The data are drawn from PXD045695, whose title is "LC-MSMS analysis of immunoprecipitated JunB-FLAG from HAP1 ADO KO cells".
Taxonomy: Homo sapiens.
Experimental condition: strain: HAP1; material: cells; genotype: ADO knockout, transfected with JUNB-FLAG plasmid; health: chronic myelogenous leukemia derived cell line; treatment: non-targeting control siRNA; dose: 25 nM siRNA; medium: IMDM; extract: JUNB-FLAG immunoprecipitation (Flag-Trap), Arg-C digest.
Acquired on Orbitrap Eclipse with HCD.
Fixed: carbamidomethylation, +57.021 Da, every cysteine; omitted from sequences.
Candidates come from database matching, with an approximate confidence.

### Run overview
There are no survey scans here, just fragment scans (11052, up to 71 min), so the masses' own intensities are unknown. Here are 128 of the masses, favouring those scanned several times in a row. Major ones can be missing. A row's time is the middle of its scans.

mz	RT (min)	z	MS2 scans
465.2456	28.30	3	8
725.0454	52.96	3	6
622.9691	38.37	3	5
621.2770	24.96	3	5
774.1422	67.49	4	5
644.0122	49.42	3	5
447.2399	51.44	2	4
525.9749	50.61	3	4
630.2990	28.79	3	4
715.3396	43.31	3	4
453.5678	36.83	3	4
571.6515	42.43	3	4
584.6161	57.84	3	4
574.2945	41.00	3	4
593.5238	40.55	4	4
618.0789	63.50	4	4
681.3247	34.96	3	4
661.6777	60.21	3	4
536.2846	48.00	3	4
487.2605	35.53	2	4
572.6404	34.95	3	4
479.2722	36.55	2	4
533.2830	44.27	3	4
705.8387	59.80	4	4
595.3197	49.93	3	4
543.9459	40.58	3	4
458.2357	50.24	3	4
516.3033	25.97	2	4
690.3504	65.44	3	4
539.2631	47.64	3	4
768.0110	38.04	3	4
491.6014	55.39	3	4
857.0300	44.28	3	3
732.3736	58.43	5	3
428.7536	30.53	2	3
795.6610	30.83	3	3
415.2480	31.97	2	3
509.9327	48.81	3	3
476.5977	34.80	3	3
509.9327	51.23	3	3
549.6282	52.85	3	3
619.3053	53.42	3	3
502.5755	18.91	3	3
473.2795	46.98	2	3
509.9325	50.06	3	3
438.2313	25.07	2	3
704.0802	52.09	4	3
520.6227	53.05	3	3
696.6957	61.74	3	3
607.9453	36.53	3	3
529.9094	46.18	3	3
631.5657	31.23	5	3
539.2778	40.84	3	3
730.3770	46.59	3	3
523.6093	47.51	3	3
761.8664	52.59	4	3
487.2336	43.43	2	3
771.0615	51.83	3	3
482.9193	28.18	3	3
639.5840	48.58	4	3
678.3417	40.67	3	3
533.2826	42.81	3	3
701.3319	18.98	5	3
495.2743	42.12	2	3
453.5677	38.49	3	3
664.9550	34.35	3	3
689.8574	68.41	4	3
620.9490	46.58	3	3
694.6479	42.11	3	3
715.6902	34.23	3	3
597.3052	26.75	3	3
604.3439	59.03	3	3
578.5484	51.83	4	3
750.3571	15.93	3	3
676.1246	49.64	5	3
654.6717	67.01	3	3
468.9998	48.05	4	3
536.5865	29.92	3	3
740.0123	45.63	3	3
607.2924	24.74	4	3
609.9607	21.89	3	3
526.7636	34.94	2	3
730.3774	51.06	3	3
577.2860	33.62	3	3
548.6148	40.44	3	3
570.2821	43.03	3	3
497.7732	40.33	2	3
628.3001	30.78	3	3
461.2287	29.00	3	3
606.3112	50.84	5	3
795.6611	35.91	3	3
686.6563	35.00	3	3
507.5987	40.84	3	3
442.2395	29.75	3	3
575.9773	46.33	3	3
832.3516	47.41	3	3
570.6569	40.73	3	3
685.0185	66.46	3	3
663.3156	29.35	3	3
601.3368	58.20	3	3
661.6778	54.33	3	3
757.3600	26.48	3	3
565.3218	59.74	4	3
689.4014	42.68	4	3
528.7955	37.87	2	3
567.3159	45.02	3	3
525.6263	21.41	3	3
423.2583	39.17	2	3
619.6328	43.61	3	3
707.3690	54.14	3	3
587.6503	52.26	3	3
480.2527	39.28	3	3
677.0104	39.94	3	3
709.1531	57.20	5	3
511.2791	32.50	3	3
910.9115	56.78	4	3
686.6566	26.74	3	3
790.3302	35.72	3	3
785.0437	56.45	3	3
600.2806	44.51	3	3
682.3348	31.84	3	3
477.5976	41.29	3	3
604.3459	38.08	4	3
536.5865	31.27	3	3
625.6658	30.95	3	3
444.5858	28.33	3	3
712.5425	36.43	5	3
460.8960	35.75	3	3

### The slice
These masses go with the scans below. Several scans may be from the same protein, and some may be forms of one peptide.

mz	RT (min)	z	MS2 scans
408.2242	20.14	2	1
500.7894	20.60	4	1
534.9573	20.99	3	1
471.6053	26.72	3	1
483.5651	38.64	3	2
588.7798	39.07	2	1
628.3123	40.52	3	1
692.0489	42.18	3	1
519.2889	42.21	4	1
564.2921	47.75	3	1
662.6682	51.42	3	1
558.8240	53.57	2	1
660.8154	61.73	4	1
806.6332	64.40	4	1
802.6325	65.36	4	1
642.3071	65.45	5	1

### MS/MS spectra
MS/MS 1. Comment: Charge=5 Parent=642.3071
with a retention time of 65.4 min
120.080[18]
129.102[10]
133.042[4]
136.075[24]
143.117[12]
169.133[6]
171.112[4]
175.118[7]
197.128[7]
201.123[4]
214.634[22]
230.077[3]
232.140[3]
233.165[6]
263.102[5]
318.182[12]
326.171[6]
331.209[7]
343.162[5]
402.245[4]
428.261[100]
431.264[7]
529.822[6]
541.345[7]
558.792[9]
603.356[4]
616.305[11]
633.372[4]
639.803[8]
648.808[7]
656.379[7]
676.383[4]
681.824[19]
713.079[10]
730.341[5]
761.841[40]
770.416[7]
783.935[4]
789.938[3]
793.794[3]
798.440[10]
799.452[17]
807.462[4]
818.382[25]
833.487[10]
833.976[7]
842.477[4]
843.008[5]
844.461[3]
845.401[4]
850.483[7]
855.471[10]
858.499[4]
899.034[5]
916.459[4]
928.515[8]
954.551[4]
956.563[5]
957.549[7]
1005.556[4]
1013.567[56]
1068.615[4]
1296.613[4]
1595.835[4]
Best candidate: QITKEDFATFDYILCMDESNLRDLNR
Match probability: 0.90
Source protein: Low molecular weight phosphotyrosine protein phosphatase (ACP1, P24666)
Interpreted peaks: 120.08 immonium F, 133.04 immonium C(cam), 136.08 immonium Y, 175.12 y1+, 326.17 b3-NH3+, 343.16 int. DLN, 402.25 y3+, 558.79 y9++, 616.31 y10++, 639.80 b11-H2O++, 648.81 b11++, 681.82 y11++, 730.34 b12++, 761.84 y12++, 818.38 y13++, 845.40 b7-NH3+, 1296.61 b11+
Probably mixed in: GLFIIDDKGILRQITLNDLPVGR [z=4] - 171.11 b2+, 232.14 y2+, 318.18 b3+, 331.21 y3+, 428.26 y4+, 431.26 b4+, 541.35 y5+, 770.42 y7+

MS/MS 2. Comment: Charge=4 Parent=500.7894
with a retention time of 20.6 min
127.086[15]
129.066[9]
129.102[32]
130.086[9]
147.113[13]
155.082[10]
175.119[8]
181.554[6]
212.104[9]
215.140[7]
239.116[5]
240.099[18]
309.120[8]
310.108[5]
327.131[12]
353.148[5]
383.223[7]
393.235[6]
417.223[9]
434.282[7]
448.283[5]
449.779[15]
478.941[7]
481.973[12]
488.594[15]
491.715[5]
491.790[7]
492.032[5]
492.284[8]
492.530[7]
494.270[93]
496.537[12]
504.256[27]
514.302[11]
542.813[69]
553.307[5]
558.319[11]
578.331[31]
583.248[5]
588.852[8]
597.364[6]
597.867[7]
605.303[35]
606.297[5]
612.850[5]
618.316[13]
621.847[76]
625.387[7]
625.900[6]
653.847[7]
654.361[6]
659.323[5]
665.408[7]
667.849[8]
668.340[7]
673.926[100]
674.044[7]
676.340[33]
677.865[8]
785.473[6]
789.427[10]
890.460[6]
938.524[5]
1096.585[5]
Best candidate: KIRAAQNISKTIATSQNR
Match probability: 0.99
Source protein: Prohibitin-2 (PHB2, Q99623)
Interpreted peaks: 175.12 y1+, 383.22 b7-NH3++, 417.22 y3+, 448.28 b8++, 491.79 b9++, 496.54 precursor-NH3++++, 504.26 y4+, 553.31 y10++, 597.36 b11-H2O++, 597.87 b11-H2O++ isotope, 605.30 y5+, 659.32 y6-NH3+, 676.34 y6+, 789.43 y7+, 890.46 y8+

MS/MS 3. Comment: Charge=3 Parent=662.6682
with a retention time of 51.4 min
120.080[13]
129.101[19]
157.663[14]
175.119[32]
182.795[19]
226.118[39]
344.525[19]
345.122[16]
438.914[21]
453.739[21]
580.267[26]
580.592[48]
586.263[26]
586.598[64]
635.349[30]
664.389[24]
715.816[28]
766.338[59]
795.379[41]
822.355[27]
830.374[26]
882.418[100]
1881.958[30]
Best candidate: LAKGFFPGSAQSCEAFLR
Match probability: 0.90
Source protein: Lysine-specific demethylase 4A (KDM4A, O75164)
Interpreted peaks: 120.08 immonium F, 175.12 y1+, 635.35 y5+, 664.39 b6+, 795.38 y6+, 882.42 y7+

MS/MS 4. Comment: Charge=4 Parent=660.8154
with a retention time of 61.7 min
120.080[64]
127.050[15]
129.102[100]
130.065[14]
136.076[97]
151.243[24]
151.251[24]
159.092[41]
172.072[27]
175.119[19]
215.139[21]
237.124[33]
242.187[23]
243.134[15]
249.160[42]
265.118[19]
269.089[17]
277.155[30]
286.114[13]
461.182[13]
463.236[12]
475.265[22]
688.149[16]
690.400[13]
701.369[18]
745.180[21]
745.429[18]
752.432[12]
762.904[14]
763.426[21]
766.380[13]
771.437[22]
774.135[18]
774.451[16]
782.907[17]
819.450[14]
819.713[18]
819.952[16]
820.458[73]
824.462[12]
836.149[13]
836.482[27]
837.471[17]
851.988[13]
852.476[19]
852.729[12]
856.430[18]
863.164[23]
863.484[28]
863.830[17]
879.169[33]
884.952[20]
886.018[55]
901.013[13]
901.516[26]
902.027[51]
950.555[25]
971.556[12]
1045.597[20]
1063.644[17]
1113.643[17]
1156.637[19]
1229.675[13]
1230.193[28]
Best candidate: ANQQETEQFYFTKMKEYLEGR
Match probability: 0.90
Source protein: SLIT-ROBO Rho GTPase-activating protein 2 (SRGAP2, O75044)
Interpreted peaks: 120.08 immonium F, 136.08 immonium Y, 175.12 y1+, 701.37 y11++, 766.38 y6+, 782.91 y12++, 856.43 y13++

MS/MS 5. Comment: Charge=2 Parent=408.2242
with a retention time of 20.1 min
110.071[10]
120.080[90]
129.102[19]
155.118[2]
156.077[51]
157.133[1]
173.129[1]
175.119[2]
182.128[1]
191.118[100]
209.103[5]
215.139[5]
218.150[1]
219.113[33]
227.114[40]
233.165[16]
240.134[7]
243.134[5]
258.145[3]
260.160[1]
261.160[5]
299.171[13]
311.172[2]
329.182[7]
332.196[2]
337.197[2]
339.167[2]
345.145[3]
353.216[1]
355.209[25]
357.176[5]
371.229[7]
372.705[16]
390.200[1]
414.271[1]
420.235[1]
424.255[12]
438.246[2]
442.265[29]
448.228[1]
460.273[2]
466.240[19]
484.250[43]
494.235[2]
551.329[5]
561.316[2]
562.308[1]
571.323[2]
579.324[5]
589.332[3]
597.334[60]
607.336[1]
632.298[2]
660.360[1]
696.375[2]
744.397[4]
Best candidate: AFLEKAH
Match probability: 0.99
Source protein: Low molecular weight phosphotyrosine protein phosphatase (ACP1, P24666)
Interpreted peaks: 110.07 immonium H, 120.08 immonium F, 156.08 y1+, 191.12 a2+, 209.10 y2-H2O+, 215.14 int. LE-CO, 219.11 b2+, 227.11 y2+, 233.17 int. FL-CO, 240.13 int. EK-H2O, 243.13 int. LE, 258.15 int. EK, 261.16 int. FL, 299.17 y5++, 311.17 int. EKA-H2O, 329.18 int. EKA, 332.20 b3+, 337.20 y3-H2O+, 353.22 int. LEK-H2O, 355.21 y3+, 371.23 int. LEK, 372.71 y6++, 390.20 int. FLE, 442.27 int. LEKA, 466.24 y4-H2O+, 484.25 y4+, 571.32 b5-H2O+, 579.32 y5-H2O+, 589.33 b5+, 597.33 y5+, 744.40 y6+

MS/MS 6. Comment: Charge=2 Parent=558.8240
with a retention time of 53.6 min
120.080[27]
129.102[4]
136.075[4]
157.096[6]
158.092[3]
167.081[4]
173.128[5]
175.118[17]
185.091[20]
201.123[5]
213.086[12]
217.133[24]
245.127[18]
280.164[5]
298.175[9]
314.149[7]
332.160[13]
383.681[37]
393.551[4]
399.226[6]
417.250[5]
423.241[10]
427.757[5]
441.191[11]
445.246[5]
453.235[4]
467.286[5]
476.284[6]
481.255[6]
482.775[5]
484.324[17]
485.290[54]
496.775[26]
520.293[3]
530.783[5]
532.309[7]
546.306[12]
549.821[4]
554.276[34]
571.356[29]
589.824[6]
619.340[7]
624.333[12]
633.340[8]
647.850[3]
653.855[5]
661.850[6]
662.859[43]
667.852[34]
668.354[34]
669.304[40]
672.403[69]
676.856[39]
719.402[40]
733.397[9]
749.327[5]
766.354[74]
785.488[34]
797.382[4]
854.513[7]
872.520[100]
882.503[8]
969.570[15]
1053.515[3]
Best candidate: FPSLTSPVLR
Match probability: 0.99
Source protein: NHS-like protein 2 (NHSL2, Q5HYW2)
Interpreted peaks: 120.08 immonium F, 157.10 int. PS-CO, 158.09 y1-NH3+, 167.08 int. PS-H2O, 173.13 int. SL-CO, 175.12 y1+, 185.09 int. PS, 201.12 int. SL, 217.13 a2+, 245.13 b2+, 280.16 int. PSL-H2O, 298.18 int. PSL, 314.15 b3-H2O+, 332.16 b3+, 399.23 int. PSLT, 417.25 a4+, 427.76 y8-H2O++, 445.25 b4+, 476.28 y9-H2O++, 484.32 y4+, 485.29 y9++, 549.82 precursor-H2O++, 571.36 y5+, 672.40 y6+, 785.49 y7+, 854.51 y8-H2O+, 872.52 y8+, 969.57 y9+

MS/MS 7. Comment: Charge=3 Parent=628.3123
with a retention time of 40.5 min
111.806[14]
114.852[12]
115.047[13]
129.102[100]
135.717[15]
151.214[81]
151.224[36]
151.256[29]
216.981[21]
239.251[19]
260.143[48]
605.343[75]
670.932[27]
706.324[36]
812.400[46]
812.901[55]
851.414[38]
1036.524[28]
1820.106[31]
Best candidate: MKLVMEDGKMDPVAYR
Match probability: 0.90
Source protein: Glutamine--tRNA ligase (QARS1, P47897)
Interpreted peaks: 260.14 b2+, 605.34 y5+, 706.32 y12++, 812.40 y14++, 812.90 y14++ isotope, 851.41 y7+, 1036.52 y9+

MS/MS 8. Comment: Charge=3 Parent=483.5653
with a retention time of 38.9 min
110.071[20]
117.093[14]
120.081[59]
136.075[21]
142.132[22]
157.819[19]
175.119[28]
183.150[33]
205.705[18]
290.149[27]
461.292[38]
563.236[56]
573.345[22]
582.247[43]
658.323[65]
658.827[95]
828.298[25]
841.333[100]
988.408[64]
Best candidate: none found

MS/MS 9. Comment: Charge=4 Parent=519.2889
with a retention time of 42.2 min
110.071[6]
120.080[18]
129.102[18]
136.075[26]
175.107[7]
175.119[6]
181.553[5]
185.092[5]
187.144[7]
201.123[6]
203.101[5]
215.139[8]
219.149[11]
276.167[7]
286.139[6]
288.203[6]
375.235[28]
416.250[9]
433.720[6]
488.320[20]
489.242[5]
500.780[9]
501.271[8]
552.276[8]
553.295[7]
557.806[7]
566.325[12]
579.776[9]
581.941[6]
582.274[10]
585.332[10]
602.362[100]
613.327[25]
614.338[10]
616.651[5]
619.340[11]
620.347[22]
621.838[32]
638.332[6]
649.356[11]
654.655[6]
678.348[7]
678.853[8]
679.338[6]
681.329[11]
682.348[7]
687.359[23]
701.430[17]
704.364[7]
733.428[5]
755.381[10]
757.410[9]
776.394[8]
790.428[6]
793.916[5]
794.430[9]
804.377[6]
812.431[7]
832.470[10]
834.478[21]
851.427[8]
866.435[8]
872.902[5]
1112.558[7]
Best candidate: KISSPTGSKDLQMVNISLR
Match probability: 0.99
Source protein: Prohibitin-2 (PHB2, Q99623)
Interpreted peaks: 175.12 y1+, 185.09 int. SP, 201.12 int. IS, 286.14 int. SPT, 288.20 y2+, 375.24 y3+, 416.25 b4+, 488.32 y4+, 501.27 b10++, 557.81 b11++, 585.33 y5-NH3+, 602.36 y5+, 613.33 b12-NH3++, 621.84 b12++, 649.36 y18+++, 678.35 b13-H2O++, 678.85 b13-H2O++ isotope, 687.36 b13++, 701.43 y6+, 793.92 b15++, 832.47 y7+

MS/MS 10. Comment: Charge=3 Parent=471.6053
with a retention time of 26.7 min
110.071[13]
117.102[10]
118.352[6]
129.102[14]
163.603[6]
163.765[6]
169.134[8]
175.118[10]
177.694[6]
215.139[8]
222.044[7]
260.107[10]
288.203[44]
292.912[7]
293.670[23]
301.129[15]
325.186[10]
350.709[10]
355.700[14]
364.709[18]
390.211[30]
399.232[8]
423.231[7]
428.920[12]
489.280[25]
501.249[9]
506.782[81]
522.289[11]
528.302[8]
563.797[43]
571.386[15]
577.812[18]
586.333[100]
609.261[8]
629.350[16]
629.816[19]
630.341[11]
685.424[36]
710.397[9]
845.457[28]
Best candidate: HYSIKVVPVGASR
Match probability: 0.99
Source protein: Suppressor of SWI4 1 homolog (PPAN, Q9NQ55)
Interpreted peaks: 110.07 immonium H, 175.12 y1+, 293.67 y6++, 301.13 b2+, 325.19 int. PVGA, 355.70 b6-H2O++, 364.71 b6++, 390.21 y4+, 489.28 y5+, 501.25 b4+, 586.33 y6+, 629.35 b5+, 710.40 b6-H2O+

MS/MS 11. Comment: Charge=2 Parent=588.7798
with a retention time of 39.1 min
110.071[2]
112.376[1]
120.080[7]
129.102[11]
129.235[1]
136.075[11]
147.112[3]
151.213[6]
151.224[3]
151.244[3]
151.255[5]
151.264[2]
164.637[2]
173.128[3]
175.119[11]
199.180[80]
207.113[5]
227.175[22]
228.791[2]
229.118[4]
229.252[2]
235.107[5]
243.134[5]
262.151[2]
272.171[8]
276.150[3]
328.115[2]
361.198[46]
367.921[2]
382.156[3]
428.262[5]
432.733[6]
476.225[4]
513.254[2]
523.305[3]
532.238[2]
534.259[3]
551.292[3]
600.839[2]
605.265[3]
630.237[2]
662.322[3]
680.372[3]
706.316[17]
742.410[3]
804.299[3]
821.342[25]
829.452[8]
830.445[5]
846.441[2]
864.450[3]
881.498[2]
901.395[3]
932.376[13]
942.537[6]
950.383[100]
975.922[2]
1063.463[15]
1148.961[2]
Best candidate: LIEDTEDWR
Match probability: 0.99
Source protein: PDZ and LIM domain protein 5 (PDLIM5, Q96HC4)
Interpreted peaks: 175.12 y1+, 199.18 a2+, 227.18 b2+, 243.13 int. IE, 361.20 y2+, 476.23 y3+, 532.24 y8++, 605.27 y4+, 706.32 y5+, 821.34 y6+, 932.38 y7-H2O+, 950.38 y7+, 1063.46 y8+

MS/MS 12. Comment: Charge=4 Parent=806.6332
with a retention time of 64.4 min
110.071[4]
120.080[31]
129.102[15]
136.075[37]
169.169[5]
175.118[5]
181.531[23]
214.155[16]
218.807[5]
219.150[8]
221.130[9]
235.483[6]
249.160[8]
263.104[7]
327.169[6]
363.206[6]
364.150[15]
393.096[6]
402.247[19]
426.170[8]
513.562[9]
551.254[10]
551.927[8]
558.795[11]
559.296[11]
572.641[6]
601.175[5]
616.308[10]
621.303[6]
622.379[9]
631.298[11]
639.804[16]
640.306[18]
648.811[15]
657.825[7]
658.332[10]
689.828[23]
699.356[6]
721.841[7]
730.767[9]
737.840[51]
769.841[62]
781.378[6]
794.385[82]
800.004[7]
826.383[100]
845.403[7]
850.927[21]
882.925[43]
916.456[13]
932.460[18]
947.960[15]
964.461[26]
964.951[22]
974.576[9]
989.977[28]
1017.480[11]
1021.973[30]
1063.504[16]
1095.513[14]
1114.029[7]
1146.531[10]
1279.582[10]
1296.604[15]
Against scan 1, this peptide measures about 16.00 Da heavier. The peaks in common include that scan's b11+, b11++, y1+, y3+, y9++ and y10++. Shifted by that mass, divided by the ion's charge: that scan's y11++ to 689.83, y12++ to 769.84, y13++ to 826.38.
Best candidate: QITKEDFATFDYILCM(ox)DESNLRDLNR
Match probability: 0.90
Source protein: Low molecular weight phosphotyrosine protein phosphatase (ACP1, P24666)
Interpreted peaks: 120.08 immonium F, 136.08 immonium Y, 175.12 y1+, 214.16 a2+, 263.10 int. DF, 364.15 int. TFD, 402.25 y3+, 426.17 int. FDY, 513.56 y12+++, 551.25 y13+++, 558.80 y9++, 559.30 y9++ isotope, 616.31 y10++, 639.80 b11-H2O++, 640.31 b11-NH3++, 648.81 b11++, 657.83 y11-CH4SO++, 658.33 y11-CH4SO++ isotope, 689.83 y11++, 737.84 y12-CH4SO++, 769.84 y12++, 794.39 y13-CH4SO++, 826.38 y13++, 845.40 b7-NH3+, 850.93 y14-CH4SO++, 882.93 y14++, 916.46 b8-NH3+, 932.46 y15-CH4SO++, 964.46 y15++, 989.98 y16-CH4SO++, 1017.48 b9-NH3+, 1021.97 y16++, 1063.50 y17-CH4SO++, 1095.51 y17++, 1279.58 b11-NH3+, 1296.60 b11+

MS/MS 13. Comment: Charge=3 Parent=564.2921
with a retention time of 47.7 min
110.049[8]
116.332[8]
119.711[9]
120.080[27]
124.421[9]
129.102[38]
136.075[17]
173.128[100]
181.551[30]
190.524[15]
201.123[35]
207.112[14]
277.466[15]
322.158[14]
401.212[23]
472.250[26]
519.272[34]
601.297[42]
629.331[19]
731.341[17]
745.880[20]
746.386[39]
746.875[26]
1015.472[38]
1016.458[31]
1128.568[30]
Best candidate: TVSFKLGDLEEAPER
Match probability: 0.90
Source protein: Sodium-dependent phosphate transporter 1 (SLC20A1, Q8WUM9)
Interpreted peaks: 120.08 immonium F, 173.13 a2+, 201.12 b2+, 401.21 y3+, 472.25 y4+, 601.30 y5+, 745.88 y13++, 1015.47 y9+, 1128.57 y10+

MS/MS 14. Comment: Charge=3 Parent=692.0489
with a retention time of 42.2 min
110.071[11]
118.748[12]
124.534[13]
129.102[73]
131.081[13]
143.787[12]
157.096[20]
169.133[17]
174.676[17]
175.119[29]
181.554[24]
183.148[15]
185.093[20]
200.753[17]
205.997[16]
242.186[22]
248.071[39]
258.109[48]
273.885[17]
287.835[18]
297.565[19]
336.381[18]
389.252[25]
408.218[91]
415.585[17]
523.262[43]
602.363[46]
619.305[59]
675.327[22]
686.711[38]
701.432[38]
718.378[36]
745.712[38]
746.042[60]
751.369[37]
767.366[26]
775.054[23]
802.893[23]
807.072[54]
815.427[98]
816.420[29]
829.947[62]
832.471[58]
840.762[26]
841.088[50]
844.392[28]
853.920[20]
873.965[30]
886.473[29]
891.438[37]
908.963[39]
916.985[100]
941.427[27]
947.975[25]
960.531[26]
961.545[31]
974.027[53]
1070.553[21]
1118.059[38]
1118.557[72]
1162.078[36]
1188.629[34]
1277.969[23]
Same neutral mass as scan 9, at another charge and at about the same time. The peaks in common include that scan's y1+, y5+, y6+ and y7+.
Best candidate: KISSPTGSKDLQMVNISLR
Match probability: 0.90
Source protein: Prohibitin-2 (PHB2, Q99623)
Interpreted peaks: 175.12 y1+, 242.19 b2+, 602.36 y5+, 701.43 y6+, 829.95 y15++, 832.47 y7+, 916.99 y17++, 960.53 y8+, 1188.63 y10+
Probably mixed in: SCTPSPDQISHRASLEDAPVDDLTR [z=4] - 248.07 b2+, 389.25 y3+, 619.31 y5+, 718.38 y6+, 815.43 y7+

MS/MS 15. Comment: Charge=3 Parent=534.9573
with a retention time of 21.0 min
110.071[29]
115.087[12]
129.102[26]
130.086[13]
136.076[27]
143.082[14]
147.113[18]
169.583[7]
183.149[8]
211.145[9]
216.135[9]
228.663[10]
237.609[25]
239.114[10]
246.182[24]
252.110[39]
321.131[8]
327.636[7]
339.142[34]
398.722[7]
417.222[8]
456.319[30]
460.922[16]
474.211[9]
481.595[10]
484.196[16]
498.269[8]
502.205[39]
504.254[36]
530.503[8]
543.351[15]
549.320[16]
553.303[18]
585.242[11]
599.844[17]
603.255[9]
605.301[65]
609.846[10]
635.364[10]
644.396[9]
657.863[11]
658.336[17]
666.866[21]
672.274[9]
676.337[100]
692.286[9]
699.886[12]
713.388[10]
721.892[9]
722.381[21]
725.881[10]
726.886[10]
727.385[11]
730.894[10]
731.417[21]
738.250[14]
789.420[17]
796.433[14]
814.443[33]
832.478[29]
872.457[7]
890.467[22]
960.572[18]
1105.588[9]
Relative to scan 2, the neutral mass is about 397.28 Da lighter. Recurring here: scan 2's y3+, y4+, y5+, y6+, y7+, y8+ and y10++.
Best candidate: AAQNISKTIATSQNR
Match probability: 0.99
Source protein: Prohibitin-2 (PHB2, Q99623)
Interpreted peaks: 115.09 a2+, 143.08 b2+, 216.14 int. SK, 398.72 b8-H2O++, 417.22 y3+, 498.27 b5+, 504.25 y4+, 553.30 y10++, 605.30 y5+, 609.85 y11++, 657.86 b13++, 658.34 y6-H2O+, 666.87 y12++, 676.34 y6+, 713.39 b7+, 721.89 y13-H2O++, 722.38 y13-NH3++, 730.89 y13++, 789.42 y7+, 796.43 b8-H2O+, 814.44 b8+, 872.46 y8-H2O+, 890.47 y8+, 1105.59 y10+

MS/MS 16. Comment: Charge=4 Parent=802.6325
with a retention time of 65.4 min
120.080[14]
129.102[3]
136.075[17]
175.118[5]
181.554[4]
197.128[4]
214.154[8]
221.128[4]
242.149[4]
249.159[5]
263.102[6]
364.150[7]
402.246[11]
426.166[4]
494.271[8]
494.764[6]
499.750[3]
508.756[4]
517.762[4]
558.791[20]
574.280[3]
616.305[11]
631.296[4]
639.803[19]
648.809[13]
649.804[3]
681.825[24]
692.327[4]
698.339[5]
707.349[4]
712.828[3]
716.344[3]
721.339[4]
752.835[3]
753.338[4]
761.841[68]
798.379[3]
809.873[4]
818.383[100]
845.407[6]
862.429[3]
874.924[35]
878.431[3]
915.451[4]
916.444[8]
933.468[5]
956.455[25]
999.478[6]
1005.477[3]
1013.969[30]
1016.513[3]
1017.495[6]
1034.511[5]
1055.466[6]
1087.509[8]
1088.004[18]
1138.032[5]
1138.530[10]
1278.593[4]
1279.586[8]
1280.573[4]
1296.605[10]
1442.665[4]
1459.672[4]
The same neutral mass as scan 1, in a different charge state and at about the same time. Recurring here: scan 1's b11++, y1+, y3+, y9++, y10++, y11++, y12++ and y13++.
Best candidate: QITKEDFATFDYILCMDESNLRDLNR
Match probability: 0.99
Source protein: Low molecular weight phosphotyrosine protein phosphatase (ACP1, P24666)
Interpreted peaks: 120.08 immonium F, 136.08 immonium Y, 175.12 y1+, 214.15 a2+, 242.15 b2+, 263.10 int. DF, 364.15 int. TFD, 402.25 y3+, 426.17 int. FDY, 494.27 y8++, 508.76 b9-H2O++, 517.76 b9++, 558.79 y9++, 616.31 y10++, 639.80 b11-H2O++, 648.81 b11++, 681.83 y11++, 698.34 b6-NH3+, 721.34 b12-H2O++, 752.84 y12-H2O++, 753.34 y12-H2O++ isotope, 761.84 y12++, 798.38 precursor-NH3++++, 809.87 y13-NH3++, 818.38 y13++, 845.41 b7-NH3+, 862.43 b7+, 874.92 y14++, 915.45 b8-H2O+, 916.44 b8-NH3+, 933.47 b8+, 956.46 y15++, 1013.97 y16++, 1016.51 b9-H2O+, 1017.50 b9-NH3+, 1034.51 b9+, 1087.51 y17++, 1088.00 y17++ isotope, 1138.03 y18++, 1138.53 y18++ isotope, 1278.59 b11-H2O+, 1279.59 b11-NH3+, 1296.61 b11+, 1459.67 b12+

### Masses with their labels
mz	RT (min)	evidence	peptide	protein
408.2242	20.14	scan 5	AFLEKAH	ACP1
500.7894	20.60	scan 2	KIRAAQNISKTIATSQNR	PHB2
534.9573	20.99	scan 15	AAQNISKTIATSQNR	PHB2
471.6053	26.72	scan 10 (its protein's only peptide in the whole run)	HYSIKVVPVGASR	PPAN (rests on one peptide)
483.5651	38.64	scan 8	unlabelled	-
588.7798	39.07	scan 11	LIEDTEDWR	PDLIM5
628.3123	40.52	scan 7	MKLVMEDGKMDPVAYR	QARS1
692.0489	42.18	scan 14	KISSPTGSKDLQMVNISLR	PHB2
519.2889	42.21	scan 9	KISSPTGSKDLQMVNISLR	PHB2
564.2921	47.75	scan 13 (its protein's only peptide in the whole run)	TVSFKLGDLEEAPER	SLC20A1 (rests on one peptide)
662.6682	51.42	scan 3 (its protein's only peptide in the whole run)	LAKGFFPGSAQSCEAFLR	KDM4A (rests on one peptide)
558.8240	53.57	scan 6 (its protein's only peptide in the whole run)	FPSLTSPVLR	NHSL2 (rests on one peptide)
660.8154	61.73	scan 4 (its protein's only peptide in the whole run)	ANQQETEQFYFTKMKEYLEGR	SRGAP2 (rests on one peptide)
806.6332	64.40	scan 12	QITKEDFATFDYILCM(ox)DESNLRDLNR	ACP1
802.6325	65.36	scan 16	QITKEDFATFDYILCMDESNLRDLNR	ACP1
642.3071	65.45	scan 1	QITKEDFATFDYILCMDESNLRDLNR	ACP1

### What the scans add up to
- Scans 1, 5, 12 and 16: 2 peptides of Low molecular weight phosphotyrosine protein phosphatase (ACP1, P24666). These scans cover residues 77-102 and 152-158 of its 158 residues.
- Scans 2, 9, 14 and 15: 3 peptides of Prohibitin-2 (PHB2, Q99623). These scans cover residues 89-107 and 253-270 of its 299 residues.